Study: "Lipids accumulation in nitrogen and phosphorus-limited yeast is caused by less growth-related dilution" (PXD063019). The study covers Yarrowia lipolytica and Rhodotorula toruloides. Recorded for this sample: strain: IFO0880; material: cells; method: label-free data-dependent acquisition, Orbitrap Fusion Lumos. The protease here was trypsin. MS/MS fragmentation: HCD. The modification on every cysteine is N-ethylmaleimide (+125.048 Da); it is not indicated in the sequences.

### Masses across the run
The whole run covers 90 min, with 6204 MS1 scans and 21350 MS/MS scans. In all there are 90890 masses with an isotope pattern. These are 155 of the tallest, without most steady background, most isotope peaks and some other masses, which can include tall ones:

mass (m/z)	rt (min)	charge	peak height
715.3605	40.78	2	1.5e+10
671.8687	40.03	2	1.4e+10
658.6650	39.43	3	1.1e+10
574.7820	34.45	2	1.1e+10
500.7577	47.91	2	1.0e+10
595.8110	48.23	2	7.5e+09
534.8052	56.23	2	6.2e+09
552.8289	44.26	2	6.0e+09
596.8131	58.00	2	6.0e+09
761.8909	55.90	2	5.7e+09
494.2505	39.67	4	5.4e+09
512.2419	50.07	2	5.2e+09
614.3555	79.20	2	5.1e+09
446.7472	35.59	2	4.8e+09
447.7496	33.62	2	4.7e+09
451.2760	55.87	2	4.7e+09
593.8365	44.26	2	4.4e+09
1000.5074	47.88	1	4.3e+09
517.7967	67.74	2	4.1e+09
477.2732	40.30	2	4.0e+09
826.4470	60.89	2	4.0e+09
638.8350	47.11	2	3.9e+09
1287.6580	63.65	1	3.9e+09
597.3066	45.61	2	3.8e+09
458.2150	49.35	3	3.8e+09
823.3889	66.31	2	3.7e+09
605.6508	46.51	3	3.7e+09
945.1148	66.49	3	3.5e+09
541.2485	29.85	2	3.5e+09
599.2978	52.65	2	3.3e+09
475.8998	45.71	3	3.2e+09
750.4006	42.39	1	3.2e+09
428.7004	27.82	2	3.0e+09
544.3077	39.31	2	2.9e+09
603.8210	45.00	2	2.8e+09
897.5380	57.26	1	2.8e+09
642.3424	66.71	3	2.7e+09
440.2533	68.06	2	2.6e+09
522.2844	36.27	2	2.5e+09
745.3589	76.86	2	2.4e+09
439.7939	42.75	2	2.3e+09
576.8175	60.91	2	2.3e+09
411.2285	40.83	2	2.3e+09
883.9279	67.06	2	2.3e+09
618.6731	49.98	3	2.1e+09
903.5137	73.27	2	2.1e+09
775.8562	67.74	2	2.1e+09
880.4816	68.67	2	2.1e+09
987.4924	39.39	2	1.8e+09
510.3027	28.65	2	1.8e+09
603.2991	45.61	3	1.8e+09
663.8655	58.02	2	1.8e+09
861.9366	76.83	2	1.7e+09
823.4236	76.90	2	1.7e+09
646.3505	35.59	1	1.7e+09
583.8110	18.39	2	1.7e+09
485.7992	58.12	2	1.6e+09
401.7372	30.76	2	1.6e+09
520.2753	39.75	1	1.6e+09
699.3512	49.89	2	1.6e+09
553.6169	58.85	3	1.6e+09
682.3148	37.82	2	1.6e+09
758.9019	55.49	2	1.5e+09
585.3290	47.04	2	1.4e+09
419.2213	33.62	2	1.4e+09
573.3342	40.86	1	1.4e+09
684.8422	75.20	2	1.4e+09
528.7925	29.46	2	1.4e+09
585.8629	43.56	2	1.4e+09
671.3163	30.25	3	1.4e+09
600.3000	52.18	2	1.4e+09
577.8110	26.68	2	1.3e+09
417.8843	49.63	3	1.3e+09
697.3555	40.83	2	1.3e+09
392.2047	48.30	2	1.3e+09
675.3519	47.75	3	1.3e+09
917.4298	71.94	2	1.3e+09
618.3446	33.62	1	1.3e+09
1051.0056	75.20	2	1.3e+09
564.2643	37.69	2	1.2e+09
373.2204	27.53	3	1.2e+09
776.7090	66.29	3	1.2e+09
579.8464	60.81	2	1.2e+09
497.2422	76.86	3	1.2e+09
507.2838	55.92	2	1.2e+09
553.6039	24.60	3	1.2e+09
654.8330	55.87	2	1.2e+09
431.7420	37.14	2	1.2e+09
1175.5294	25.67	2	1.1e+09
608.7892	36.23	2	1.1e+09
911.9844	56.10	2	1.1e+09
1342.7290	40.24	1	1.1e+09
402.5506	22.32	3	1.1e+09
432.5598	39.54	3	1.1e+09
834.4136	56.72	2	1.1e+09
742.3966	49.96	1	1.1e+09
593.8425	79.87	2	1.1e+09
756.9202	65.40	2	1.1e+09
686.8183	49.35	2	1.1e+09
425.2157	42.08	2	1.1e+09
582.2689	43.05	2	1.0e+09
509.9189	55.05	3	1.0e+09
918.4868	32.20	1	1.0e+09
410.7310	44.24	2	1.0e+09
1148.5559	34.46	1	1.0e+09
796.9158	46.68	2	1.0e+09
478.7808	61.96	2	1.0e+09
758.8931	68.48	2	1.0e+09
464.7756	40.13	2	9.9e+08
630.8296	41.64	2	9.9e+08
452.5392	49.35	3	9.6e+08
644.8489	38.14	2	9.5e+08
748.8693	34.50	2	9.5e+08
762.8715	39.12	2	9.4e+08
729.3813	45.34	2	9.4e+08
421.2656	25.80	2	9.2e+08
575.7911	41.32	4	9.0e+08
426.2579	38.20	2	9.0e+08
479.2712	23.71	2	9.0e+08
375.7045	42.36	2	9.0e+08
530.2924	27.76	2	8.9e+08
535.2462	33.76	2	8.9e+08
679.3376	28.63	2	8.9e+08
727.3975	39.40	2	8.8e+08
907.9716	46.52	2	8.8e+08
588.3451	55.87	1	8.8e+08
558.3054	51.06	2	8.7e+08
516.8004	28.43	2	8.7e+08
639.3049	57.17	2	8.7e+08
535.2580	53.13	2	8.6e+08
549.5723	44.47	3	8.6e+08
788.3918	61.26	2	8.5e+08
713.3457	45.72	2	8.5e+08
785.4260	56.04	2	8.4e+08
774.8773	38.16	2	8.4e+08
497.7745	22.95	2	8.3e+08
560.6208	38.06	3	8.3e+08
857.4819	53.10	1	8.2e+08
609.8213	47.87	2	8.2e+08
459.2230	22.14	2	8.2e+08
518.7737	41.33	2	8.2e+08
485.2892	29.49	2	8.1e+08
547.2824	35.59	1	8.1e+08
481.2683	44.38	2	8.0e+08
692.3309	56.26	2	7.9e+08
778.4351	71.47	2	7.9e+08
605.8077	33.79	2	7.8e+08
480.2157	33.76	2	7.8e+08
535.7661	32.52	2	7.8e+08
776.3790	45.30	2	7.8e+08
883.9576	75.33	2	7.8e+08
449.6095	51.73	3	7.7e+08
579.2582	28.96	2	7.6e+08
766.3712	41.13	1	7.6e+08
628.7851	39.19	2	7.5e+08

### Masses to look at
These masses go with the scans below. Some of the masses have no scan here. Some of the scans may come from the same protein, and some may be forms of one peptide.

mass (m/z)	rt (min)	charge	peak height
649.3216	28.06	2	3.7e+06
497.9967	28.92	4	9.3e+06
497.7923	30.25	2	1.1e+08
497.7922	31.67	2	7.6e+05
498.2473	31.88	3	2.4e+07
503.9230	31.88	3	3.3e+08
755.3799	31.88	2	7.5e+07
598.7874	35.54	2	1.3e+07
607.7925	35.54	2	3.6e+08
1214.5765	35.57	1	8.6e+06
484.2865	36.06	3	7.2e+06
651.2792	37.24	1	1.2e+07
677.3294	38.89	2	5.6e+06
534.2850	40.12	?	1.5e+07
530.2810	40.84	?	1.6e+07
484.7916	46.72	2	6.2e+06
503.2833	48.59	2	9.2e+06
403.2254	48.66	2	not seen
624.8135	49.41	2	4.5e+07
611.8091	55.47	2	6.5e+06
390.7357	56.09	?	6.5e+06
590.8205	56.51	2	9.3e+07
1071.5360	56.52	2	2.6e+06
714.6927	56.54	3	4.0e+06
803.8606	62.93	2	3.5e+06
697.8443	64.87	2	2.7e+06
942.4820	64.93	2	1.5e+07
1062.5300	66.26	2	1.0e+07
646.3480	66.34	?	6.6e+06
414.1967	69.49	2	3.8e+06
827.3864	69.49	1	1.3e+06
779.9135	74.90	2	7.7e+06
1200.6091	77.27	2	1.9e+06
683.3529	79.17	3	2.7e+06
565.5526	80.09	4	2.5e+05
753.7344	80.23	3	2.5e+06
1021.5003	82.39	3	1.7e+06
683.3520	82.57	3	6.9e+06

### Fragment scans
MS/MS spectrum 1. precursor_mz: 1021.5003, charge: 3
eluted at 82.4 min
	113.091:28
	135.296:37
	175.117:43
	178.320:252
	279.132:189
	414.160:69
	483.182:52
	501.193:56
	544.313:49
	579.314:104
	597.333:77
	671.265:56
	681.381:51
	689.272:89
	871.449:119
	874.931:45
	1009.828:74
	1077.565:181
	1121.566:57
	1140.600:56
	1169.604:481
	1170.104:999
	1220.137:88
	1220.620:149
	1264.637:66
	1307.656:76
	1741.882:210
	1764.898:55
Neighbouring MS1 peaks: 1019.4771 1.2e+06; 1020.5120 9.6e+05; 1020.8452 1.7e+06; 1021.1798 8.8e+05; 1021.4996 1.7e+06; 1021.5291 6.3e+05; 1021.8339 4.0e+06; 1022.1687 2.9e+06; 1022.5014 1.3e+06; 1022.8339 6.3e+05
Top candidate: SSSSTSSTPSPTTLPFELDSTALSHIGQAR
Confidence: fairly confident
Assigned peaks:
* 175.117 = y1+
* 544.313 = y5+
* 681.381 = y6+
* 1140.600 = y11+
* 1741.882 = y16+
* 871.449 = y16++
* 1077.565 = y20++
* 1169.604 = y22++
* 1220.137 = y23++
* 1170.104 = y22++ isotope

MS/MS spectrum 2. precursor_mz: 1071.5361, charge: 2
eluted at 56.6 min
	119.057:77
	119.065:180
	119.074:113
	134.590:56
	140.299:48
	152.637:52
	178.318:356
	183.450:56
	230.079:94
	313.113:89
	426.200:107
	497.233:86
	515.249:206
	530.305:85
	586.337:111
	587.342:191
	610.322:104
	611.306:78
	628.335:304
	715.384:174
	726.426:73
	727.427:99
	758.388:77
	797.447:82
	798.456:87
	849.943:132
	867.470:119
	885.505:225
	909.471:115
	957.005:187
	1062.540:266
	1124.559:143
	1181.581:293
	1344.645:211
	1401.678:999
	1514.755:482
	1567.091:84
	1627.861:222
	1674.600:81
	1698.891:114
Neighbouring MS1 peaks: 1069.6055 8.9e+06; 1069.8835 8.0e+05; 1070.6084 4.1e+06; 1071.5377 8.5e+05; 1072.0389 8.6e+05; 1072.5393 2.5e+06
Top candidate: NDTLALIGYGSQGHGQGLNAR
Confidence: confident
Assigned peaks:
* 530.305 = y5+
* 715.384 = y7+
* 909.471 = y9+
* 1124.559 = y11+
* 1181.581 = y12+
* 1344.645 = y13+
* 1401.678 = y14+
* 1514.755 = y15+
* 1627.861 = y16+
* 1698.891 = y17+
* 849.943 = y17++
* 957.005 = y19++
* 230.079 = b2+
* 515.249 = b5+
* 628.335 = b6+
* 313.113 = b3-H2O+
* 426.200 = b4-H2O+
* 497.233 = b5-H2O+
* 610.322 = b6-H2O+
* 611.306 = b6-NH3+
* 1062.540 = parent-H2O++

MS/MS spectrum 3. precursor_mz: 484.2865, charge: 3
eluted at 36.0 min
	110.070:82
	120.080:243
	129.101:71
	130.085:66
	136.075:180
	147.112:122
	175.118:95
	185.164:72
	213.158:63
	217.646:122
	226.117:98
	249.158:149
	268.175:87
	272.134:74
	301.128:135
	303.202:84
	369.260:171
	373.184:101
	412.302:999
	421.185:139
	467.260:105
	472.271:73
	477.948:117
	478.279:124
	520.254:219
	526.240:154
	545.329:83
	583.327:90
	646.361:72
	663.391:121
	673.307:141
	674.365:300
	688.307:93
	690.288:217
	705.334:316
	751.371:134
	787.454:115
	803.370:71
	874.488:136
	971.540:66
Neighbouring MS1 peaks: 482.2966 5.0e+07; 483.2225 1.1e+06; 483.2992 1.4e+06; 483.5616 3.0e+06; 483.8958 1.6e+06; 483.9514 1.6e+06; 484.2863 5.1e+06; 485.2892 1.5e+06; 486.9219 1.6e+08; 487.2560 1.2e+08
Top candidate: KRPPPSIEELGVK as its M+1 isotope
Confidence: confident
Assigned peaks:
* 147.112 = y1+
* 303.202 = y3+
* 545.329 = y5+
* 674.365 = y6+
* 787.454 = y7+
* 874.488 = y8+
* 971.540 = y9+
* 583.327 = y11++
* 663.391 = b6+
* 129.101 = y1-H2O+
* 130.085 = y1-NH3+
* 268.175 = b2-NH3+
* 646.361 = b6-NH3+
* 477.948 = parent-H2O+++
* 478.279 = parent-NH3+++

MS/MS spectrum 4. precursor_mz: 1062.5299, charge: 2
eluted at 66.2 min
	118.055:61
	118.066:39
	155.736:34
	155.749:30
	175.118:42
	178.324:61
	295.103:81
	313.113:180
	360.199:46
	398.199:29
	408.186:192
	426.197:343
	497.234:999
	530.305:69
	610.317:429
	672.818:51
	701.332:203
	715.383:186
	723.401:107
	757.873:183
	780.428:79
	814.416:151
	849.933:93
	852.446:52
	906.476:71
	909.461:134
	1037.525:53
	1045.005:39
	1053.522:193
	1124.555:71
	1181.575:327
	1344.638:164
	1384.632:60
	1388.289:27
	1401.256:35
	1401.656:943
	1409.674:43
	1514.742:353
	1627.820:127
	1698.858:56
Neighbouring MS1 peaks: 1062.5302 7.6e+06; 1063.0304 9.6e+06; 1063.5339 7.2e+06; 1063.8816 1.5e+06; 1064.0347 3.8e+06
Top candidate: NDT[-18.0106]LALIGYGSQGHGQGLNAR
Confidence: tentative
Also possible: ND[-18.0106]TLALIGYGSQGHGQGLNAR, tentative
Assigned peaks under the best match:
* 175.118 = y1+
* 360.199 = y3+
* 530.305 = y5+
* 715.383 = y7+
* 852.446 = y8+
* 909.461 = y9+
* 1037.525 = y10+
* 1124.555 = y11+
* 1181.575 = y12+
* 1344.638 = y13+
* 672.818 = y13++
* 1401.656 = y14+
* 701.332 = y14++
* 1514.742 = y15+
* 757.873 = y15++
* 1627.820 = y16+
* 814.416 = y16++
* 1698.858 = y17+
* 849.933 = y17++
* 906.476 = y18++
* 313.113 = b3+
* 426.197 = b4+
* 497.234 = b5+
* 610.317 = b6+
* 723.401 = b7+
* 780.428 = b8+
* 1409.674 = b14+
* 1384.632 = y14-NH3+
* 295.103 = b3-H2O+
* 408.186 = b4-H2O+
* 398.199 = a4+
* 1053.522 = parent-H2O++

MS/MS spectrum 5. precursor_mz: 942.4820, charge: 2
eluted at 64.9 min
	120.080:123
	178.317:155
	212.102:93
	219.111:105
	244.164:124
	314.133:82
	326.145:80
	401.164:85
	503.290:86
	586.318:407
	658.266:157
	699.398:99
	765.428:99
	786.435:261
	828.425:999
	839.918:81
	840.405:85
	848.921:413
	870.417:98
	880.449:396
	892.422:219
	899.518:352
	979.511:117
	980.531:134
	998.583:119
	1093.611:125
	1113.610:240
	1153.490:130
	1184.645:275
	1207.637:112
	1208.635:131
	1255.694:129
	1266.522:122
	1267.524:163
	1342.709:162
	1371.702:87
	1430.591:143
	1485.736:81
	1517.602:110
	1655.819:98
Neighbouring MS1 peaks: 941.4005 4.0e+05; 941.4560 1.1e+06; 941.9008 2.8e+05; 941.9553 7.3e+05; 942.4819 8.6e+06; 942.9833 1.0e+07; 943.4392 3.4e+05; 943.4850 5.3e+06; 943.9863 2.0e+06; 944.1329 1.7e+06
Top candidate: VEPSESAADVLSLPSSAPK
Confidence: confident
Assigned peaks:
* 244.164 = y2+
* 586.318 = y6+
* 699.398 = y7+
* 786.435 = y8+
* 899.518 = y9+
* 998.583 = y10+
* 1113.610 = y11+
* 1184.645 = y12+
* 1255.694 = y13+
* 1342.709 = y14+
* 1655.819 = y17+
* 828.425 = y17++
* 314.133 = EPS internal
* 401.164 = PSES internal

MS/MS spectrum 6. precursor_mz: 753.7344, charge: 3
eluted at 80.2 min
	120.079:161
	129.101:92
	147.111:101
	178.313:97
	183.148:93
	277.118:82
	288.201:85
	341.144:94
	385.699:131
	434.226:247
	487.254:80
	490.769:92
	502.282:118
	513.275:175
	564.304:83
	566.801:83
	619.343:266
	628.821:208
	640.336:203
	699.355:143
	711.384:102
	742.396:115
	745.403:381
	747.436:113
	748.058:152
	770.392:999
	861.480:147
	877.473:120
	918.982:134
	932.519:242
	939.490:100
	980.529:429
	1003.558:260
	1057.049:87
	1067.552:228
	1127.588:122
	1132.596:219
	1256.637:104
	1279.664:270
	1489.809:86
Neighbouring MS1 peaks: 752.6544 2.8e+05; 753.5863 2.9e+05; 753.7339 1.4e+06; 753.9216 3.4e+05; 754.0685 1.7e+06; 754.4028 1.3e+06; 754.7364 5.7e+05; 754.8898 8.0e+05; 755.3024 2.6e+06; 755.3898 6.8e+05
Top candidate: RGALDWAPIFEAANKPVFEK
Confidence: confident
Assigned peaks:
* 147.111 = y1+
* 619.343 = y5+
* 747.436 = y6+
* 861.480 = y7+
* 932.519 = y8+
* 1003.558 = y9+
* 502.282 = y9++
* 1132.596 = y10+
* 566.801 = y10++
* 1279.664 = y11+
* 640.336 = y11++
* 1489.809 = y13+
* 745.403 = y13++
* 513.275 = b5+
* 699.355 = b6+
* 770.392 = b7+
* 385.699 = b7++
* 434.226 = b8++
* 980.529 = b9+
* 490.769 = b9++
* 1127.588 = b10+
* 564.304 = b10++
* 1256.637 = b11+
* 628.821 = b11++
* 918.982 = b17++
* 1057.049 = b19++
* 129.101 = y1-H2O+
* 742.396 = a7+
* 748.058 = parent-NH3+++
* 277.118 = FE internal
* 487.254 = PIFE internal
* 120.079 = imm(F)

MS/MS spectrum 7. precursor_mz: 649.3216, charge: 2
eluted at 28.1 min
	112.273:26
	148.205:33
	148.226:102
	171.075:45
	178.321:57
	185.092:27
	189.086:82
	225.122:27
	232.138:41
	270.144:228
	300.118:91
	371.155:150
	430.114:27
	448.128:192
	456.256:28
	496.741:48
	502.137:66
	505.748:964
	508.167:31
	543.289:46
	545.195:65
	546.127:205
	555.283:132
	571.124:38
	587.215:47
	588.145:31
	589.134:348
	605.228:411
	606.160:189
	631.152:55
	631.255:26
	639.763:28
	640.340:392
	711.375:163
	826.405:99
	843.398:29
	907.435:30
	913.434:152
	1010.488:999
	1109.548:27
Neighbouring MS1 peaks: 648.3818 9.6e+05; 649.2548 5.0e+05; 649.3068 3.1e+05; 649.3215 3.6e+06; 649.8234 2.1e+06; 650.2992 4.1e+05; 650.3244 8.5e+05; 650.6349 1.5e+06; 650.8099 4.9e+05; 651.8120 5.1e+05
Top candidate: TSVPSDAPSPSPR
Confidence: confident
Assigned peaks:
* 456.256 = y4+
* 543.289 = y5+
* 640.340 = y6+
* 711.375 = y7+
* 826.405 = y8+
* 913.434 = y9+
* 1010.488 = y10+
* 505.748 = y10++
* 1109.548 = y11+
* 555.283 = y11++
* 189.086 = b2+
* 496.741 = y10-H2O++
* 171.075 = b2-H2O+
* 270.144 = b3-H2O+
* 185.092 = PS internal
* 300.118 = PSD internal
* 371.155 = PSDA internal

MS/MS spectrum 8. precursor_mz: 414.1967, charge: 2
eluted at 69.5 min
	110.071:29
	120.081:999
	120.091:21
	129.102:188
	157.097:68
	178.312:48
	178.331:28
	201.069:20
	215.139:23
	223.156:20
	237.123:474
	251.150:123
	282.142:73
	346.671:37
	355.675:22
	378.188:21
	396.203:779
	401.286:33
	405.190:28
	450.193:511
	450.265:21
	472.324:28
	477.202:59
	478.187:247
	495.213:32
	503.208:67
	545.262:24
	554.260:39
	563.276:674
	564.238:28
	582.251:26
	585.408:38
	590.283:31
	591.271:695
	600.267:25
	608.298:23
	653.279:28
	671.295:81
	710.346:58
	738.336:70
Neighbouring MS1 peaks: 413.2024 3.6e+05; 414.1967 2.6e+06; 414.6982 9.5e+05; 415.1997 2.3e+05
Top candidate: GVAPELFA plus an aluminium ion in place of three protons (+23.958 Da), site not determined
Confidence: fairly confident
Assigned peaks:
* 237.123 = y2+
* 503.208 = y4+
* 671.295 = y6+
* 157.097 = b2+
* 478.187 = b5+
* 591.271 = b6+
* 738.336 = b7+
* 582.251 = y5-H2O+
* 129.102 = a2+
* 450.193 = a5+
* 563.276 = a6+
* 710.346 = a7+
* 405.190 = parent-H2O++
* 120.081 = imm(F)

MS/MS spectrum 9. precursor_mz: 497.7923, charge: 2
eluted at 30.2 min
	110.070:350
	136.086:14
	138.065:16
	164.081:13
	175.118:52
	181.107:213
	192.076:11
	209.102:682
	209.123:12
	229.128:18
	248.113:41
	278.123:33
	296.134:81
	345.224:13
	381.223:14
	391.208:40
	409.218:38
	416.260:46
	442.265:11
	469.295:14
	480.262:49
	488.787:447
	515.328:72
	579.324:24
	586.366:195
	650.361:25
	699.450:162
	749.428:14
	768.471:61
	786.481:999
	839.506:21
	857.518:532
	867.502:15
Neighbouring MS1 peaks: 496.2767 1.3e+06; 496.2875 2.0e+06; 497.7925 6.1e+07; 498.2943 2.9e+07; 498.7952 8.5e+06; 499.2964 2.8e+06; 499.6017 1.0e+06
Top candidate: HASIAVAVAR
Confidence: confident
Assigned peaks:
* 175.118 = y1+
* 345.224 = y3+
* 416.260 = y4+
* 515.328 = y5+
* 586.366 = y6+
* 699.450 = y7+
* 786.481 = y8+
* 857.518 = y9+
* 209.102 = b2+
* 296.134 = b3+
* 409.218 = b4+
* 579.324 = b6+
* 650.361 = b7+
* 749.428 = b8+
* 229.128 = y2-NH3+
* 768.471 = y8-H2O+
* 839.506 = y9-H2O+
* 278.123 = b3-H2O+
* 391.208 = b4-H2O+
* 181.107 = a2+
* 381.223 = a4+
* 488.787 = parent-H2O++
* 110.070 = imm(H)

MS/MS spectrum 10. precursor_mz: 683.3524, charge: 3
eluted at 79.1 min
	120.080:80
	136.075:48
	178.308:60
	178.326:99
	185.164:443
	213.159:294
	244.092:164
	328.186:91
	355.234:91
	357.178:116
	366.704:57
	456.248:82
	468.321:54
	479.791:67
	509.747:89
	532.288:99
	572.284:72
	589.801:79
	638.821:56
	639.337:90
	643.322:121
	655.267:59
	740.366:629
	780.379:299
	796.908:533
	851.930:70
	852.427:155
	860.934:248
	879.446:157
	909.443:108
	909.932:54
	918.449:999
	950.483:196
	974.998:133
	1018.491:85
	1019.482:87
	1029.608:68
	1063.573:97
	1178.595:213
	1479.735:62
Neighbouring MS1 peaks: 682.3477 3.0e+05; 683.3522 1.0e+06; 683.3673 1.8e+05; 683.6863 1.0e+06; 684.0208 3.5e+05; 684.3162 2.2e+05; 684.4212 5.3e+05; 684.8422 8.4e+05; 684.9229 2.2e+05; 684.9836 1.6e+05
Top candidate: VLDQLDSVDLAVHASFYR
Confidence: confident
Assigned peaks:
* 572.284 = y4+
* 643.322 = y5+
* 780.379 = y6+
* 879.446 = y7+
* 950.483 = y8+
* 1063.573 = y9+
* 532.288 = y9++
* 1178.595 = y10+
* 589.801 = y10++
* 639.337 = y11++
* 1479.735 = y13+
* 740.366 = y13++
* 796.908 = y14++
* 860.934 = y15++
* 918.449 = y16++
* 974.998 = y17++
* 213.159 = b2+
* 328.186 = b3+
* 456.248 = b4+
* 851.930 = y15-H2O++
* 852.427 = y15-NH3++
* 909.443 = y16-H2O++
* 909.932 = y16-NH3++
* 185.164 = a2+
* 244.092 = DQ internal
* 357.178 = LDQ internal
* 120.080 = imm(F)
* 136.075 = imm(Y)

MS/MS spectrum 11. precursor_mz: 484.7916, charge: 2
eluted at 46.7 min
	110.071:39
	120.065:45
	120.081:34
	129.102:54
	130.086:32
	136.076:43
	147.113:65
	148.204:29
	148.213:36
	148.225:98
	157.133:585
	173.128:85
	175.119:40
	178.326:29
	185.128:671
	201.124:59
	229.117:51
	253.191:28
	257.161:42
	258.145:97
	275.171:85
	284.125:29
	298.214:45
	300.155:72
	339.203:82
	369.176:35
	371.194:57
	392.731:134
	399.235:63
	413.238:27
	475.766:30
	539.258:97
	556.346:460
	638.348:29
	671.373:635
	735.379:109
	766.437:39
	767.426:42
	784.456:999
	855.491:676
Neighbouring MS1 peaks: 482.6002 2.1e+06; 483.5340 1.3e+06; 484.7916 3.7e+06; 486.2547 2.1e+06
Top candidate: IALDAPIQK
Confidence: tentative
Also possible: LALDAPIQK, tentative
Assigned peaks under the best match:
* 147.113 = y1+
* 275.171 = y2+
* 556.346 = y5+
* 671.373 = y6+
* 784.456 = y7+
* 392.731 = y7++
* 855.491 = y8+
* 185.128 = b2+
* 298.214 = b3+
* 413.238 = b4+
* 129.102 = y1-H2O+
* 130.086 = y1-NH3+
* 257.161 = y2-H2O+
* 258.145 = y2-NH3+
* 767.426 = y7-NH3+
* 157.133 = a2+
* 201.124 = LD-CO internal
* 229.117 = LD internal
* 284.125 = DAP internal
* 300.155 = ALD internal
* 339.203 = PIQ internal
* 371.194 = ALDA internal

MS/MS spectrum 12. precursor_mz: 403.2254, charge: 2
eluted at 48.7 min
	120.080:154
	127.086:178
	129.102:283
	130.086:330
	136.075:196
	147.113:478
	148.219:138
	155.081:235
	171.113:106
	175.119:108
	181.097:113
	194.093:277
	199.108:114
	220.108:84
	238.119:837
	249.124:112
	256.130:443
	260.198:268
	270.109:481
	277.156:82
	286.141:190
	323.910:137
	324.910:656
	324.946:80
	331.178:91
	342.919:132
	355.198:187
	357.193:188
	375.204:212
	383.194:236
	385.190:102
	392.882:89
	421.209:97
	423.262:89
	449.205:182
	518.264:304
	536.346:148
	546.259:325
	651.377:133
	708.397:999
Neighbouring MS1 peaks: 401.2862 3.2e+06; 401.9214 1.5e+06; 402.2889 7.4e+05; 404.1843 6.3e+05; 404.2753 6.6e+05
Top candidate: PGDLYIK
Confidence: confident
Assigned peaks:
* 147.113 = y1+
* 260.198 = y2+
* 423.262 = y3+
* 536.346 = y4+
* 651.377 = y5+
* 708.397 = y6+
* 155.081 = b2+
* 270.109 = b3+
* 383.194 = b4+
* 546.259 = b5+
* 129.102 = y1-H2O+
* 130.086 = y1-NH3+
* 127.086 = a2+
* 355.198 = a4+
* 518.264 = a5+
* 277.156 = LY internal
* 286.141 = GDL internal
* 449.205 = GDLY internal
* 136.075 = imm(Y)

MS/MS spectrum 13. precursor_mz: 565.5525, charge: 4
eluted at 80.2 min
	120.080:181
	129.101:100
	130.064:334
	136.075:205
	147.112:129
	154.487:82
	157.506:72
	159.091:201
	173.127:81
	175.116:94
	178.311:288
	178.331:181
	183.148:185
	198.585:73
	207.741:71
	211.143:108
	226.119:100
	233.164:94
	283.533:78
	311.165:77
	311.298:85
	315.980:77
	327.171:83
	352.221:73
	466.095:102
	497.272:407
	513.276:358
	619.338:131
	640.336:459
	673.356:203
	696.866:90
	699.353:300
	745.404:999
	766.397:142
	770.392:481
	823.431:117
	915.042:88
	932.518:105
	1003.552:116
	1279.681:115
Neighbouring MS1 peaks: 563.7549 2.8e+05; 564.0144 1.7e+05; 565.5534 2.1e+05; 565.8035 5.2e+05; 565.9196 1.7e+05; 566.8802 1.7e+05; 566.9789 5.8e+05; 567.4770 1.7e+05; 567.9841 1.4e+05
Same neutral mass as scan 6, in a different charge state and at about the same time. Recurring here: scan 6's b6+, b7+, y1+, y5+, y8+, y9+, y11++ and y13++.
Top candidate: RGALDWAPIFEAANKPVFEK
Confidence: fairly confident
Assigned peaks:
* 147.112 = y1+
* 619.338 = y5+
* 932.518 = y8+
* 1003.552 = y9+
* 640.336 = y11++
* 745.404 = y13++
* 497.272 = y13+++
* 513.276 = b5+
* 699.353 = b6+
* 770.392 = b7+
* 129.101 = y1-H2O+
* 183.148 = PI-CO internal
* 211.143 = PI internal
* 120.080 = imm(F)
* 159.091 = imm(W)

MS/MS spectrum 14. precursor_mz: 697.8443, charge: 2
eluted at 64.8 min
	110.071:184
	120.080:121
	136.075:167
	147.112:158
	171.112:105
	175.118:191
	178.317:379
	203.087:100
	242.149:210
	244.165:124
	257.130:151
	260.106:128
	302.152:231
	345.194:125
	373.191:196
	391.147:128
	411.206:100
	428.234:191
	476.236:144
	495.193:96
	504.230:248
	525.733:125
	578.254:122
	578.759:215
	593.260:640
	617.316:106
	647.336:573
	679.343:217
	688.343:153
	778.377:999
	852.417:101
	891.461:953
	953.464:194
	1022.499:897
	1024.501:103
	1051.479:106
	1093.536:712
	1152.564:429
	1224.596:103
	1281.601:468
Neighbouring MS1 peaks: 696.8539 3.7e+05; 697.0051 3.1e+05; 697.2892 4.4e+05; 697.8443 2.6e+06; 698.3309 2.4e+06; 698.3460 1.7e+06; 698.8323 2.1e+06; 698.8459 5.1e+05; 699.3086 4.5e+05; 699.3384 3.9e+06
Top candidate: IGMAMLMSEQGVK
Confidence: confident
Assigned peaks:
* 147.112 = y1+
* 647.336 = y6+
* 778.377 = y7+
* 891.461 = y8+
* 1022.499 = y9+
* 1093.536 = y10+
* 1281.601 = y12+
* 171.112 = b2+
* 302.152 = b3+
* 373.191 = b4+
* 504.230 = b5+
* 617.316 = b6+
* 345.194 = a4+
* 476.236 = a5+
* 203.087 = MA internal
* 260.106 = GMA internal
* 391.147 = GMAM internal

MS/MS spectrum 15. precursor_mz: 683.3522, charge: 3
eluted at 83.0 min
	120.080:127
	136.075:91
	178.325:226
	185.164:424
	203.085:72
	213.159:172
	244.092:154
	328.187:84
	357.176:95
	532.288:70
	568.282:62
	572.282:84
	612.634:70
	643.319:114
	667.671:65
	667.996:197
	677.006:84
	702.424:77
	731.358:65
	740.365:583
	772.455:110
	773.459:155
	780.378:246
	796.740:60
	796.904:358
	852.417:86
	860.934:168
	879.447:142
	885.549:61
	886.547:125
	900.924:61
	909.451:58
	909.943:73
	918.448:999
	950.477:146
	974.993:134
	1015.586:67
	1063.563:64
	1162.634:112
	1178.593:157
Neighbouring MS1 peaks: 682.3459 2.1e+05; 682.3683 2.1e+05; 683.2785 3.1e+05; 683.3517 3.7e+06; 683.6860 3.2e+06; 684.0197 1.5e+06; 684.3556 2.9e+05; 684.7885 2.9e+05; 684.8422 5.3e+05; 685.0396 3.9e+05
Same precursor as scan 10, but 4 min later. The peaks in common include that scan's y9+, y9++, y10+, y13++, y14++, y15++, y16++ and y17++.
Top candidate: VLDQLDSVDLAVHASFYR
Confidence: confident
Assigned peaks:
* 572.282 = y4+
* 643.319 = y5+
* 780.378 = y6+
* 879.447 = y7+
* 950.477 = y8+
* 1063.563 = y9+
* 532.288 = y9++
* 1178.593 = y10+
* 740.365 = y13++
* 796.904 = y14++
* 860.934 = y15++
* 918.448 = y16++
* 612.634 = y16+++
* 974.993 = y17++
* 213.159 = b2+
* 328.187 = b3+
* 731.358 = y13-H2O++
* 852.417 = y15-NH3++
* 909.451 = y16-H2O++
* 909.943 = y16-NH3++
* 185.164 = a2+
* 244.092 = DQ internal
* 357.176 = LDQ internal
* 120.080 = imm(F)
* 136.075 = imm(Y)

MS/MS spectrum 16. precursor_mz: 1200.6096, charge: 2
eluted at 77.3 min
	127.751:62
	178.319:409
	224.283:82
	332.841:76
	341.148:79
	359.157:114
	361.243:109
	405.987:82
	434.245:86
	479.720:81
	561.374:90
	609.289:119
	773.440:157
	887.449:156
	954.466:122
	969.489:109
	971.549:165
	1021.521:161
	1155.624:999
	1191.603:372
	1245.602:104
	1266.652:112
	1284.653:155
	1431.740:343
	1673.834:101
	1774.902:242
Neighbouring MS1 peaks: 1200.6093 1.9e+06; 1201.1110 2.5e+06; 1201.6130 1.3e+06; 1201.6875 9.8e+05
Top candidate: QETPAVTEIFEPSPTPDTVTLK
Confidence: fairly confident
Assigned peaks:
* 361.243 = y3+
* 773.440 = y7+
* 971.549 = y9+
* 1155.624 = y11+
* 1284.653 = y12+
* 1431.740 = y13+
* 1673.834 = y15+
* 1774.902 = y16+
* 1021.521 = y19++
* 359.157 = b3+
* 969.489 = b9+
* 1245.602 = b11+
* 1266.652 = y12-H2O+
* 341.148 = b3-H2O+
* 609.289 = b6-NH3+
* 1191.603 = parent-H2O++

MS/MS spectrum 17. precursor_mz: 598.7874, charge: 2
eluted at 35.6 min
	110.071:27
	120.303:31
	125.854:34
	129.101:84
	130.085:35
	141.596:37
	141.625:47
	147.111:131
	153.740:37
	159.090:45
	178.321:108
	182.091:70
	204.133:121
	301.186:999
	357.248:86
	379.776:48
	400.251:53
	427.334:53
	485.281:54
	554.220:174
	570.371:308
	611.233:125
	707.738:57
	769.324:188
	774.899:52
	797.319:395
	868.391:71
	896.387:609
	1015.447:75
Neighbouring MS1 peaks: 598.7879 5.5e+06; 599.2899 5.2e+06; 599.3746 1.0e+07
Top candidate: QAQED[-18.0106]GWVPGK
Confidence: tentative
Also possible: QAQE[-18.0106]DGWVPGK, doubtful
Assigned peaks under the best match:
* 147.111 = y1+
* 204.133 = y2+
* 301.186 = y3+
* 400.251 = y4+
* 554.220 = b5+
* 611.233 = b6+
* 797.319 = b7+
* 896.387 = b8+
* 129.101 = y1-H2O+
* 130.085 = y1-NH3+
* 182.091 = b2-H2O+
* 769.324 = a7+
* 868.391 = a8+
* 159.090 = imm(W)

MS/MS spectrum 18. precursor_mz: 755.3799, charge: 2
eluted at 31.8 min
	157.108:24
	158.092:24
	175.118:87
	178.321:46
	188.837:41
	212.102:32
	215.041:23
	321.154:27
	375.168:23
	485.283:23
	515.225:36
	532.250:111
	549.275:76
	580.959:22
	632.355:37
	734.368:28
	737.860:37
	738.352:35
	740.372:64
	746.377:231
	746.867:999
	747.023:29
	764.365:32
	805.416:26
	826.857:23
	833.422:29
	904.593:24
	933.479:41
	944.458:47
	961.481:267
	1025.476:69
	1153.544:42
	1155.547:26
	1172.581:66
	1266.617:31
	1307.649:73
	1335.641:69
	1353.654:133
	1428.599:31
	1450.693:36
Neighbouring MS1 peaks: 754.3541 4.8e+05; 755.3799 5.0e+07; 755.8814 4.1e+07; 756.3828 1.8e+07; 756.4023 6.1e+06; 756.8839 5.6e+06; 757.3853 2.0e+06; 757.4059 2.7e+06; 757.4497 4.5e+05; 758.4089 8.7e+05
Top candidate: RSLQFNSQPNYR
Confidence: confident
Assigned peaks:
* 175.118 = y1+
* 549.275 = y4+
* 764.365 = y6+
* 1025.476 = y8+
* 1153.544 = y9+
* 1266.617 = y10+
* 1353.654 = y11+
* 485.283 = b4+
* 632.355 = b5+
* 833.422 = b7+
* 961.481 = b8+
* 1172.581 = b10+
* 1335.641 = b11+
* 157.108 = y1-H2O+
* 158.092 = y1-NH3+
* 321.154 = y2-NH3+
* 532.250 = y4-NH3+
* 944.458 = b8-NH3+
* 1155.547 = b10-NH3+
* 1307.649 = a11+
* 746.377 = parent-H2O++
* 746.867 = parent-NH3++
* 212.102 = PN internal
* 375.168 = PNY internal

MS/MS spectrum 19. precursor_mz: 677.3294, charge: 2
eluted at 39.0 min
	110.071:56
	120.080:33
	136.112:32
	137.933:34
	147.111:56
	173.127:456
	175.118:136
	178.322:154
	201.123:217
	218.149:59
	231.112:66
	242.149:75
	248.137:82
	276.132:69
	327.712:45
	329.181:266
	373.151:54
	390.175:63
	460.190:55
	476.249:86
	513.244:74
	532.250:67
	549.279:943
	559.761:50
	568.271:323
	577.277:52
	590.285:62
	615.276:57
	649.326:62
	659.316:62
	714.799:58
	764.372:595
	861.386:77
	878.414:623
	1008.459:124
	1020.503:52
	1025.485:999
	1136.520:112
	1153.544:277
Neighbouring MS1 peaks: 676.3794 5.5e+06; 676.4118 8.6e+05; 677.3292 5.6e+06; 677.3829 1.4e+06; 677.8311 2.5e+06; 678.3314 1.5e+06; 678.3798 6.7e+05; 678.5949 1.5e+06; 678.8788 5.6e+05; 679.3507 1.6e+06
Against scan 18, this peptide measures about 156.10 Da lighter. Recurring here: that scan's y1+, y4+, y6+, y8+ and y9+. Moved by the same mass: scan 18's b4+ to 329.181 (b3+ here), b5+ to 476.249 (b4+ here).
Top candidate: SLQFNSQPNYR
Confidence: confident
Assigned peaks:
* 175.118 = y1+
* 549.279 = y4+
* 764.372 = y6+
* 878.414 = y7+
* 1025.485 = y8+
* 513.244 = y8++
* 1153.544 = y9+
* 577.277 = y9++
* 201.123 = b2+
* 329.181 = b3+
* 476.249 = b4+
* 590.285 = b5+
* 532.250 = y4-NH3+
* 861.386 = y7-NH3+
* 1008.459 = y8-NH3+
* 1136.520 = y9-NH3+
* 568.271 = y9-H2O++
* 659.316 = b6-H2O+
* 173.127 = a2+
* 242.149 = LQ internal
* 248.137 = QF-CO internal
* 276.132 = QF internal
* 390.175 = QFN internal
* 120.080 = imm(F)

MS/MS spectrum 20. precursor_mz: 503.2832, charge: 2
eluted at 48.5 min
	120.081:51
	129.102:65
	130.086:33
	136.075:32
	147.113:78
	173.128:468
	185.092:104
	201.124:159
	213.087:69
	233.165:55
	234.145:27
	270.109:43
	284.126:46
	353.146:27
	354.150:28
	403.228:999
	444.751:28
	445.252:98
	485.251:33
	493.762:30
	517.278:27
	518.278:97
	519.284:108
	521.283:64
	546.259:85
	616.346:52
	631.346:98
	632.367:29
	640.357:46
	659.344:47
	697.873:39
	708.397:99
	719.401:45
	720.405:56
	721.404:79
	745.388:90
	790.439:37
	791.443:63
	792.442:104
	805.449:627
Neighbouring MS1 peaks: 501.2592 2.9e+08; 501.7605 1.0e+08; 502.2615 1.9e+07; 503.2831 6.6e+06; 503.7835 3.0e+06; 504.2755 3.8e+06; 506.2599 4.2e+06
Top candidate: TVPGDLYIK
Confidence: tentative
Assigned peaks:
* 147.113 = y1+
* 708.397 = y6+
* 805.449 = y7+
* 403.228 = y7++
* 201.124 = b2+
* 129.102 = y1-H2O+
* 130.086 = y1-NH3+
* 173.128 = a2+
* 270.109 = PGD internal
* 546.259 = PGDLY internal
* 659.344 = PGDLYI internal
* 136.075 = imm(Y)

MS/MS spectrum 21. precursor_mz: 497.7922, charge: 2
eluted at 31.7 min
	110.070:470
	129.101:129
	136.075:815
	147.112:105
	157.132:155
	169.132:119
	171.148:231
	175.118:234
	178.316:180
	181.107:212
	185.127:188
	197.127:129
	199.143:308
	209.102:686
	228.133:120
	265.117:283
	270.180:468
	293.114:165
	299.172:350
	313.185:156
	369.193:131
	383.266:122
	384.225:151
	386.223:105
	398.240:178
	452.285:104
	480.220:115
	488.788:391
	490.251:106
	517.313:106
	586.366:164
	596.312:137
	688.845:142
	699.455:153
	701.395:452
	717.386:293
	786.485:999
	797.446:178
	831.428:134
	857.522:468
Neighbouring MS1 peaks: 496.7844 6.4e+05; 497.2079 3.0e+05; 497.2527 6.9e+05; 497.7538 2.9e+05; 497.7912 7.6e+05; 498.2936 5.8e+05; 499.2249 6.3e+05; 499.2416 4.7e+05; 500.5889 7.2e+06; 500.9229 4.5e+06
Same precursor as scan 9. Recurring here: scan 9's b2+, y1+, y6+, y7+, y8+ and y9+.
Top candidate: HASIAVAVAR
Confidence: confident
Assigned peaks:
* 175.118 = y1+
* 586.366 = y6+
* 699.455 = y7+
* 786.485 = y8+
* 857.522 = y9+
* 209.102 = b2+
* 181.107 = a2+
* 488.788 = parent-H2O++
* 270.180 = VAV internal
* 110.070 = imm(H)

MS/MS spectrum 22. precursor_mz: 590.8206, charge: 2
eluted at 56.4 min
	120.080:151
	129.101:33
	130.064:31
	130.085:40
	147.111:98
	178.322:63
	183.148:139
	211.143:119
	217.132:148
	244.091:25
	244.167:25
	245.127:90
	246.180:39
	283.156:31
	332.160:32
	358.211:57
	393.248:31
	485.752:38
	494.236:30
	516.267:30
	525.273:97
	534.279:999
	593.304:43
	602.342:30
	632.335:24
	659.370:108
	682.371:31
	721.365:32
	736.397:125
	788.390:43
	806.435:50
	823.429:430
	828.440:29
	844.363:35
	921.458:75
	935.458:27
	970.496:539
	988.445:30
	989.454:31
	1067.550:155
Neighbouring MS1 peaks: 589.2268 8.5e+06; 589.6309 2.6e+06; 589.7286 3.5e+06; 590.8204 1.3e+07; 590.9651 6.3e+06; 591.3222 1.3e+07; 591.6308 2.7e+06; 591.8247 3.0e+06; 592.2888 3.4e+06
Top candidate: LPFSSQQFVK
Confidence: confident
Assigned peaks:
* 147.111 = y1+
* 246.180 = y2+
* 393.248 = y3+
* 736.397 = y6+
* 823.429 = y7+
* 970.496 = y8+
* 485.752 = y8++
* 1067.550 = y9+
* 534.279 = y9++
* 211.143 = b2+
* 358.211 = b3+
* 788.390 = b7+
* 935.458 = b8+
* 129.101 = y1-H2O+
* 130.085 = y1-NH3+
* 632.335 = y5-NH3+
* 525.273 = y9-H2O++
* 183.148 = a2+
* 217.132 = PF-CO internal
* 245.127 = PF internal
* 332.160 = PFS internal
* 120.080 = imm(F)
Further peaks fit a co-eluting peptide: LHDQVQQDFGGLDGLK [z=3] - b4+ 494.236, b5+ 593.304, y7+ 659.370, b6+ 721.365, y8+ 806.435, y9+ 921.458

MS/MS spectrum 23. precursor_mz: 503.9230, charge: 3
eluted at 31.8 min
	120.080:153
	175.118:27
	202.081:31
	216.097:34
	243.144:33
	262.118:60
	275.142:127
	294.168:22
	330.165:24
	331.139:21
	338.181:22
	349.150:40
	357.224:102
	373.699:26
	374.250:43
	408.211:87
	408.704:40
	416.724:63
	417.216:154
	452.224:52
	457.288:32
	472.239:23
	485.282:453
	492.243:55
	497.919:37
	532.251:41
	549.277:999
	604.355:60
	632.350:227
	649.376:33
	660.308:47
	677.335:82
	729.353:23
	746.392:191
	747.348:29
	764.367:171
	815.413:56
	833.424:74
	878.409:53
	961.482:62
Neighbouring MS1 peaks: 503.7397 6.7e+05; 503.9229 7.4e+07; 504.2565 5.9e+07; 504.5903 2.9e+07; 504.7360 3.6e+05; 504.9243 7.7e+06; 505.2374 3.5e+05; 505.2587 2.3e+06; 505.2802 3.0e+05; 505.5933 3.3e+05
Same neutral mass as scan 18, in a different charge state and at about the same time. Shared peaks include scan 18's b4+, b5+, b7+, b8+, y1+, y4+ and y6+.
Top candidate: RSLQFNSQPNYR
Confidence: confident
Assigned peaks:
* 175.118 = y1+
* 338.181 = y2+
* 452.224 = y3+
* 549.277 = y4+
* 275.142 = y4++
* 677.335 = y5+
* 764.367 = y6+
* 878.409 = y7+
* 357.224 = b3+
* 485.282 = b4+
* 243.144 = b4++
* 632.350 = b5+
* 746.392 = b6+
* 373.699 = b6++
* 833.424 = b7+
* 417.216 = b7++
* 961.482 = b8+
* 532.251 = y4-NH3+
* 660.308 = y5-NH3+
* 815.413 = b7-H2O+
* 408.211 = b7-H2O++
* 408.704 = b7-NH3++
* 472.239 = b8-H2O++
* 457.288 = a4+
* 604.355 = a5+
* 497.919 = parent-H2O+++
* 202.081 = NS internal
* 216.097 = SQ internal
* 262.118 = FN internal
* 331.139 = FNS-H2O internal
* 349.150 = FNS internal
* 120.080 = imm(F)

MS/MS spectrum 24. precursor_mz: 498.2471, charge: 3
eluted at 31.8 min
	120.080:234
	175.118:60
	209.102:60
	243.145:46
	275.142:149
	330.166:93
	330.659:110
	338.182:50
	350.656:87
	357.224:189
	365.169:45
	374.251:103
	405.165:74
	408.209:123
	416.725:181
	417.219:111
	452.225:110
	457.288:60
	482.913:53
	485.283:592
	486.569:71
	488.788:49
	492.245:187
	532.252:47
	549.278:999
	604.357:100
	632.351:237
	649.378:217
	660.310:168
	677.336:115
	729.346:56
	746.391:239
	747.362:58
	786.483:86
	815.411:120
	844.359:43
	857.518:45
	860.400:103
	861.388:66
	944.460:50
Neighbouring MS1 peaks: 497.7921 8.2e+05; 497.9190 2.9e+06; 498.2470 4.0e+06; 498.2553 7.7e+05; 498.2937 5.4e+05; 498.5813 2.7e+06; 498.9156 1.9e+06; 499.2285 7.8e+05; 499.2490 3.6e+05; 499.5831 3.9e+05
Relative to scan 18, the neutral mass is about 17.03 Da lighter. Recurring here: that scan's b4+, b5+, y1+ and y4+. Moved by the same mass: scan 18's b8+ to 944.460.
Top candidate: RSLQFNSQ[-17.0265]PNYR
Confidence: leaning
Assigned peaks:
* 175.118 = y1+
* 338.182 = y2+
* 452.225 = y3+
* 549.278 = y4+
* 275.142 = y4++
* 660.310 = y5+
* 330.659 = y5++
* 861.388 = y7+
* 357.224 = b3+
* 485.283 = b4+
* 243.145 = b4++
* 632.351 = b5+
* 746.391 = b6+
* 417.219 = b7++
* 944.460 = b8+
* 532.252 = y4-NH3+
* 365.169 = y6-H2O++
* 844.359 = y7-NH3+
* 815.411 = b7-H2O+
* 408.209 = b7-H2O++
* 457.288 = a4+
* 604.357 = a5+
* 492.245 = parent-H2O+++
* 120.080 = imm(F)

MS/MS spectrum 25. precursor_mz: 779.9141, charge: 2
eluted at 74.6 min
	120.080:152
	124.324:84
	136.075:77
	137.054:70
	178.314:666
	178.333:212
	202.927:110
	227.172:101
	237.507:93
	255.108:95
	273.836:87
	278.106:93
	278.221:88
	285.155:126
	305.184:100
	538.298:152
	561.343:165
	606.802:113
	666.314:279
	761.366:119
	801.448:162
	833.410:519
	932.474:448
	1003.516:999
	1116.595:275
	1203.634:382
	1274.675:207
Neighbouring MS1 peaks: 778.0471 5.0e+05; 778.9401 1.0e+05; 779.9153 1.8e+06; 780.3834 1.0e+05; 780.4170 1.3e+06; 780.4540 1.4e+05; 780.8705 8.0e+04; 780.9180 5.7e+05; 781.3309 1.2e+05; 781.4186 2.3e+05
Top candidate: GINASIAVWQDVTGK
Confidence: confident
Assigned peaks:
* 305.184 = y3+
* 833.410 = y7+
* 932.474 = y8+
* 1003.516 = y9+
* 1116.595 = y10+
* 1203.634 = y11+
* 1274.675 = y12+
* 285.155 = b3+
* 538.298 = b6-H2O+

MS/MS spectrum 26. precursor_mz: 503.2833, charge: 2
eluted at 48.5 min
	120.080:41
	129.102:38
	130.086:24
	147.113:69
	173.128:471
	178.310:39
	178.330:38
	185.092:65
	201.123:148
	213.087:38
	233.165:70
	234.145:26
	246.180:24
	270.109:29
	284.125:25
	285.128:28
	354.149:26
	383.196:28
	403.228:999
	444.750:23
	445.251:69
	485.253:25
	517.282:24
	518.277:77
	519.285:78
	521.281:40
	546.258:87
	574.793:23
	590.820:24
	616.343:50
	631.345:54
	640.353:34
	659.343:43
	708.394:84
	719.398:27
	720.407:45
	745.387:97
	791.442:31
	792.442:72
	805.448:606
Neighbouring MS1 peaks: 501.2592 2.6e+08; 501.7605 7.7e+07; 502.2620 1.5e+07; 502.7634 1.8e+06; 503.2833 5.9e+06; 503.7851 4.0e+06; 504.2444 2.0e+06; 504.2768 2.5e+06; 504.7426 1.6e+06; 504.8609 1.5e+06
Top candidate: TVPGDLYIK
Confidence: tentative
Assigned peaks:
* 147.113 = y1+
* 708.394 = y6+
* 805.448 = y7+
* 403.228 = y7++
* 201.123 = b2+
* 129.102 = y1-H2O+
* 130.086 = y1-NH3+
* 173.128 = a2+
* 270.109 = PGD internal
* 383.196 = PGDL internal
* 546.258 = PGDLY internal
* 659.343 = PGDLYI internal

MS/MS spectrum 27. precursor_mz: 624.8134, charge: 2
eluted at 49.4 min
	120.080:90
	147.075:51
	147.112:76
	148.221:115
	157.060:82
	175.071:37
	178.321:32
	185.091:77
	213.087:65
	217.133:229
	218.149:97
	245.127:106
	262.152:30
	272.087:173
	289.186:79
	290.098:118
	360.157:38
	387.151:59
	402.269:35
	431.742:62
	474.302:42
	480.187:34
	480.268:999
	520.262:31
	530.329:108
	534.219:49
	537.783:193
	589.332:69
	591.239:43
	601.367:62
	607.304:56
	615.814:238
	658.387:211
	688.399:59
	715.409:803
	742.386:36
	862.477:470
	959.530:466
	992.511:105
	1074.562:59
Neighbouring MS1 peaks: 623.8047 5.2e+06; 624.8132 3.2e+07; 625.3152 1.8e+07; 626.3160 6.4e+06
Top candidate: SSDPFGGAGALAAK
Confidence: confident
Assigned peaks:
* 147.112 = y1+
* 218.149 = y2+
* 289.186 = y3+
* 402.269 = y4+
* 530.329 = y6+
* 601.367 = y7+
* 658.387 = y8+
* 715.409 = y9+
* 862.477 = y10+
* 431.742 = y10++
* 959.530 = y11+
* 480.268 = y11++
* 1074.562 = y12+
* 537.783 = y12++
* 175.071 = b2+
* 290.098 = b3+
* 387.151 = b4+
* 534.219 = b5+
* 591.239 = b6+
* 157.060 = b2-H2O+
* 272.087 = b3-H2O+
* 147.075 = a2+
* 615.814 = parent-H2O++
* 185.091 = DP-CO internal
* 213.087 = DP internal
* 217.133 = PF-CO internal
* 245.127 = PF internal
* 360.157 = DPF internal
* 120.080 = imm(F)

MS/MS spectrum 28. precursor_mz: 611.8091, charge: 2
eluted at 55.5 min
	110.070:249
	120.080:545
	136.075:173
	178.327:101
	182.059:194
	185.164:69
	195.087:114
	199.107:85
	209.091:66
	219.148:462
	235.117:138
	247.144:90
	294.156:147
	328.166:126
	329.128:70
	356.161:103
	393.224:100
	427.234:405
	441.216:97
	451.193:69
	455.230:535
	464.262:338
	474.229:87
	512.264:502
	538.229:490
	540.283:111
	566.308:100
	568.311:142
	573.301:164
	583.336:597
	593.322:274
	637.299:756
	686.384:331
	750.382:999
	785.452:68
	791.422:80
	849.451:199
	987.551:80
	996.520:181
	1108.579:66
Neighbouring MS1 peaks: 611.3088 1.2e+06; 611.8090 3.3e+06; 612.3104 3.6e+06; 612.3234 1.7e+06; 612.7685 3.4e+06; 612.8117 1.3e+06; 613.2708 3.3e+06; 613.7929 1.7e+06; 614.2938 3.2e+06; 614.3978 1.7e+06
Top candidate: EPFVLVSM[+15.9949]ER
Confidence: confident
Assigned peaks:
* 451.193 = y3+
* 538.229 = y4+
* 637.299 = y5+
* 750.382 = y6+
* 849.451 = y7+
* 996.520 = y8+
* 474.229 = y4-CH4SO+
* 573.301 = y5-CH4SO+
* 686.384 = y6-CH4SO+
* 785.452 = y7-CH4SO+
* 209.091 = b2-H2O+
* 356.161 = b3-H2O+
* 455.230 = b4-H2O+
* 568.311 = b5-H2O+
* 199.107 = a2+
* 219.148 = FV-CO internal
* 247.144 = FV internal
* 120.080 = imm(F)

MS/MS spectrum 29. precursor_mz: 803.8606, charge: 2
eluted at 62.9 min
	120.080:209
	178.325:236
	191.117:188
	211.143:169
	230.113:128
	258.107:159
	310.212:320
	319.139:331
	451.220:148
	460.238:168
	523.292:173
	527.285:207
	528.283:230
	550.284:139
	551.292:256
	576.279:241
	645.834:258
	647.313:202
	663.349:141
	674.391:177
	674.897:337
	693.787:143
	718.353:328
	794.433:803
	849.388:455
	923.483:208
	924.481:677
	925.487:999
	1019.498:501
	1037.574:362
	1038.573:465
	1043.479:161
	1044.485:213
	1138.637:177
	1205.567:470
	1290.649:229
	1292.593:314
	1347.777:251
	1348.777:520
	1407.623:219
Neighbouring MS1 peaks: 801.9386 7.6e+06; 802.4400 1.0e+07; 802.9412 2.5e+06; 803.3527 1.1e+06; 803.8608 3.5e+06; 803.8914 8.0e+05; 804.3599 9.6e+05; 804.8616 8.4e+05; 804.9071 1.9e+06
Top candidate: GAADSGEGLMAASGLHY
Confidence: confident
Assigned peaks:
* 319.139 = y2+
* 576.279 = y5+
* 647.313 = y6+
* 718.353 = y7+
* 849.388 = y8+
* 1019.498 = y10+
* 1205.567 = y12+
* 1292.593 = y13+
* 1407.623 = y14+
* 230.113 = AAS internal
* 258.107 = AAD internal

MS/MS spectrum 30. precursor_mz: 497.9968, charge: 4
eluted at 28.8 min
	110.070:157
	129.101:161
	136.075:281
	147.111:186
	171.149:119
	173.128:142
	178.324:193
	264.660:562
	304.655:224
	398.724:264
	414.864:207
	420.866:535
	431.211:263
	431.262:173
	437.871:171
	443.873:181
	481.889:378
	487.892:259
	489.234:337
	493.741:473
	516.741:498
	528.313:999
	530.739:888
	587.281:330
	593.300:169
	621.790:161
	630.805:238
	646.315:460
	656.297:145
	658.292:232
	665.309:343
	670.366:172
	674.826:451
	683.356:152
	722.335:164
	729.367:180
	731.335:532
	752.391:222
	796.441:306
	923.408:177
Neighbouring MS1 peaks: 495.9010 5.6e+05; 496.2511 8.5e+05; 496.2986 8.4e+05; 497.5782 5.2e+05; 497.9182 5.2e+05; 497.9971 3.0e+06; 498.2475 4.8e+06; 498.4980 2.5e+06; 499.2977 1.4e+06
Top candidate: DRWAEAHGHLSSNPANVK
Confidence: fairly confident
Assigned peaks:
* 147.111 = y1+
* 431.262 = y4+
* 528.313 = y5+
* 264.660 = y5++
* 658.292 = b5+
* 923.408 = b8+
* 530.739 = b9++
* 587.281 = b10++
* 630.805 = b11++
* 420.866 = b11+++
* 731.335 = b13++
* 487.892 = b13+++
* 129.101 = y1-H2O+
* 621.790 = b11-H2O++
* 665.309 = b12-H2O++
* 722.335 = b13-H2O++
* 493.741 = parent-NH3++++
* 110.070 = imm(H)

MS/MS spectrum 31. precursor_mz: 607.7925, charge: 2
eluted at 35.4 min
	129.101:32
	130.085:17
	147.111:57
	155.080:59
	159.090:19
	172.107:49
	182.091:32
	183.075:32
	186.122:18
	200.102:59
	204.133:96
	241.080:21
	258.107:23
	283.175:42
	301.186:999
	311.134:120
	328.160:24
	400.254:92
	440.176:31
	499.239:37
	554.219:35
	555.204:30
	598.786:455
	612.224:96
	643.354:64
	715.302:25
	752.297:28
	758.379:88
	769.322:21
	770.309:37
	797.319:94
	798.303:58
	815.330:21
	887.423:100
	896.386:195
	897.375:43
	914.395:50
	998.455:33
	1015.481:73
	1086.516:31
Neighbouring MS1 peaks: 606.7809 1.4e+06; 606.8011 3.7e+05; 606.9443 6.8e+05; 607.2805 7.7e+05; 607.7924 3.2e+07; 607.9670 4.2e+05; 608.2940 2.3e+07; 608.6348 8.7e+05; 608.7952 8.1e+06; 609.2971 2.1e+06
Top candidate: QAQEDGWVPGK
Confidence: confident
Assigned peaks:
* 147.111 = y1+
* 204.133 = y2+
* 301.186 = y3+
* 400.254 = y4+
* 643.354 = y6+
* 758.379 = y7+
* 887.423 = y8+
* 1015.481 = y9+
* 1086.516 = y10+
* 200.102 = b2+
* 328.160 = b3+
* 815.330 = b7+
* 914.395 = b8+
* 129.101 = y1-H2O+
* 130.085 = y1-NH3+
* 186.122 = y2-H2O+
* 283.175 = y3-H2O+
* 998.455 = y9-NH3+
* 499.239 = y9-H2O++
* 182.091 = b2-H2O+
* 183.075 = b2-NH3+
* 311.134 = b3-NH3+
* 440.176 = b4-NH3+
* 554.219 = b5-H2O+
* 555.204 = b5-NH3+
* 612.224 = b6-NH3+
* 797.319 = b7-H2O+
* 798.303 = b7-NH3+
* 896.386 = b8-H2O+
* 897.375 = b8-NH3+
* 172.107 = a2+
* 598.786 = parent-H2O++
* 155.080 = PG internal
* 258.107 = QE internal
* 159.090 = imm(W)

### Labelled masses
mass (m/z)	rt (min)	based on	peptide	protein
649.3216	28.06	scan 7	TSVPSDAPSPSPR	Histone-lysine N-methyltransferase, H3 lysine-4 specific (A0A0K3CKM4)
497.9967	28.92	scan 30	DRWAEAHGHLSSNPANVK	Acyltransferase ChoActase/COT/CPT (A0A0K3CK59)
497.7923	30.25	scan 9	HASIAVAVAR	BY PROTMAP: gi|472582869|gb|EMS20540.1| 26S proteasome regulatory subunit N9 [Rhodosporidium toruloides NP11] gi|647402130|emb|CDR48438.1| RHTO0S17e03620g1_1 [Rhodosporidium toruloides] (A0A0K3CPD0)
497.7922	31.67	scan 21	HASIAVAVAR	BY PROTMAP: gi|472582869|gb|EMS20540.1| 26S proteasome regulatory subunit N9 [Rhodosporidium toruloides NP11] gi|647402130|emb|CDR48438.1| RHTO0S17e03620g1_1 [Rhodosporidium toruloides] (A0A0K3CPD0)
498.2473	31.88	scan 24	RSLQFNSQ[-17.0265]PNYR (uncertain)	Ketol-acid reductoisomerase, mitochondrial (A0A0K3C8D1), if the peptide is right
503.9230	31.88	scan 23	RSLQFNSQPNYR	Ketol-acid reductoisomerase, mitochondrial (A0A0K3C8D1)
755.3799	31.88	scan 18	RSLQFNSQPNYR	Ketol-acid reductoisomerase, mitochondrial (A0A0K3C8D1)
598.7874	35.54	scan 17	QAQED[-18.0106]GWVPGK (site uncertain)	Ketol-acid reductoisomerase, mitochondrial (A0A0K3C8D1)
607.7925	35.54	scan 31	QAQEDGWVPGK	Ketol-acid reductoisomerase, mitochondrial (A0A0K3C8D1)
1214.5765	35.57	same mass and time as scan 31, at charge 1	QAQEDGWVPGK	Ketol-acid reductoisomerase, mitochondrial (A0A0K3C8D1)
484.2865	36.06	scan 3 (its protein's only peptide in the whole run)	KRPPPSIEELGVK as its M+1 isotope	Mitochondrion protein (A0A2T0A0R2) (rests on one peptide)
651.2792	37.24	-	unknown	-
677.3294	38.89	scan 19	SLQFNSQPNYR	Ketol-acid reductoisomerase, mitochondrial (A0A0K3C8D1)
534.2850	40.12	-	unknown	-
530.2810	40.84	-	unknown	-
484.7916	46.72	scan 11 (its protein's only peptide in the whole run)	IALDAPIQK (I or L uncertain)	Proteophosphoglycan ppg4 (A0A0K3CR76) (rests on one peptide)
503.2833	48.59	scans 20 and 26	TVPGDLYIK (only a guess)	Acyltransferase ChoActase/COT/CPT (A0A0K3CK59), if the peptide is right
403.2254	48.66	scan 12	PGDLYIK	Acyltransferase ChoActase/COT/CPT (A0A0K3CK59)
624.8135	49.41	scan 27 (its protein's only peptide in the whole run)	SSDPFGGAGALAAK	Helicase C-terminal domain-containing protein (A0A2S9ZWD9) (rests on one peptide)
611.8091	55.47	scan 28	EPFVLVSM[+15.9949]ER	BY PROTMAP: gi|472582869|gb|EMS20540.1| 26S proteasome regulatory subunit N9 [Rhodosporidium toruloides NP11] gi|647402130|emb|CDR48438.1| RHTO0S17e03620g1_1 [Rhodosporidium toruloides] (A0A0K3CPD0)
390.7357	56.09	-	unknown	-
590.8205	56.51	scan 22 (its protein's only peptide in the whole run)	LPFSSQQFVK	Mitochondrion protein (A0A2T0A0R2) (rests on one peptide)
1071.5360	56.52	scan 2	NDTLALIGYGSQGHGQGLNAR	Ketol-acid reductoisomerase, mitochondrial (A0A0K3C8D1)
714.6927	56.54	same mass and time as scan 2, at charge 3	NDTLALIGYGSQGHGQGLNAR	Ketol-acid reductoisomerase, mitochondrial (A0A0K3C8D1)
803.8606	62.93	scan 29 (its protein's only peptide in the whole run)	GAADSGEGLMAASGLHY	RHTO0S05e03906g1_1 (A0A061ATK9) (rests on one peptide)
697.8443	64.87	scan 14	IGMAMLMSEQGVK	Histone-lysine N-methyltransferase, H3 lysine-4 specific (A0A0K3CKM4)
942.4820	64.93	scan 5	VEPSESAADVLSLPSSAPK	Histone-lysine N-methyltransferase, H3 lysine-4 specific (A0A0K3CKM4)
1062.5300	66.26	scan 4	NDT[-18.0106]LALIGYGSQGHGQGLNAR (site uncertain)	Ketol-acid reductoisomerase, mitochondrial (A0A0K3C8D1)
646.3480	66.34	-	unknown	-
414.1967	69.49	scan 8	GVAPELFA with an aluminium ion in place of three protons (+23.958 Da) (unlocalised)	BY PROTMAP: gi|472582869|gb|EMS20540.1| 26S proteasome regulatory subunit N9 [Rhodosporidium toruloides NP11] gi|647402130|emb|CDR48438.1| RHTO0S17e03620g1_1 [Rhodosporidium toruloides] (A0A0K3CPD0)
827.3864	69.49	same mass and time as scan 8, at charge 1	GVAPELFA and an aluminium ion in place of three protons (+23.958 Da), position not fixed by the fragments	BY PROTMAP: gi|472582869|gb|EMS20540.1| 26S proteasome regulatory subunit N9 [Rhodosporidium toruloides NP11] gi|647402130|emb|CDR48438.1| RHTO0S17e03620g1_1 [Rhodosporidium toruloides] (A0A0K3CPD0)
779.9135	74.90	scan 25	GINASIAVWQDVTGK	Ketol-acid reductoisomerase, mitochondrial (A0A0K3C8D1)
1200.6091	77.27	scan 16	QETPAVTEIFEPSPTPDTVTLK	Histone-lysine N-methyltransferase, H3 lysine-4 specific (A0A0K3CKM4)
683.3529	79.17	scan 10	VLDQLDSVDLAVHASFYR	BY PROTMAP: gi|472582869|gb|EMS20540.1| 26S proteasome regulatory subunit N9 [Rhodosporidium toruloides NP11] gi|647402130|emb|CDR48438.1| RHTO0S17e03620g1_1 [Rhodosporidium toruloides] (A0A0K3CPD0)
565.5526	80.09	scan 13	RGALDWAPIFEAANKPVFEK	Ketol-acid reductoisomerase, mitochondrial (A0A0K3C8D1)
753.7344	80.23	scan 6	RGALDWAPIFEAANKPVFEK	Ketol-acid reductoisomerase, mitochondrial (A0A0K3C8D1)
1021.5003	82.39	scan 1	SSSSTSSTPSPTTLPFELDSTALSHIGQAR	Acyltransferase ChoActase/COT/CPT (A0A0K3CK59)
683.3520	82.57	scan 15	VLDQLDSVDLAVHASFYR	BY PROTMAP: gi|472582869|gb|EMS20540.1| 26S proteasome regulatory subunit N9 [Rhodosporidium toruloides NP11] gi|647402130|emb|CDR48438.1| RHTO0S17e03620g1_1 [Rhodosporidium toruloides] (A0A0K3CPD0)

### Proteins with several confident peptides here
- Scans 1, 12 and 30: 3 peptides of Acyltransferase ChoActase/COT/CPT (FGENESH: predicted gene_10.16, A0A0K3CK59). These scans cover residues 312-329, 423-452 and 661-667 of its 693 residues. Scans 20 and 26 may belong here too.
- Scans 2, 4, 6, 13, 17, 18, 19, 23, 25 and 31: 6 peptides of Ketol-acid reductoisomerase, mitochondrial (FGENESH: predicted gene_1.723, A0A0K3C8D1). These scans cover residues 73-93, 112-122, 208-222, 318-337 and 350-361 of its 393 residues. Scan 24 may belong here too.
- Scans 3 and 22: 2 peptides of Mitochondrion protein (AAT19DRAFT_10429, A0A2T0A0R2). These scans cover residues 162-171 and 344-356 of its 400 residues.
- Scans 5, 7, 14 and 16: 4 peptides of Histone-lysine N-methyltransferase, H3 lysine-4 specific (FGENESH: predicted gene_12.235, A0A0K3CKM4). These scans cover residues 168-180, 427-439, 929-947 and 1086-1107 of its 1433 residues.
- Scans 8, 9, 10, 15, 21 and 28: 4 peptides of BY PROTMAP: gi|472582869|gb|EMS20540.1| 26S proteasome regulatory subunit N9 [Rhodosporidium toruloides NP11] gi|647402130|emb|CDR48438.1| RHTO0S17e03620g1_1 [Rhodosporidium toruloides] (FGENESH: predicted gene_13.1, A0A0K3CPD0). These scans cover residues 84-93, 119-128, 151-168 and 382-389 of its 389 residues.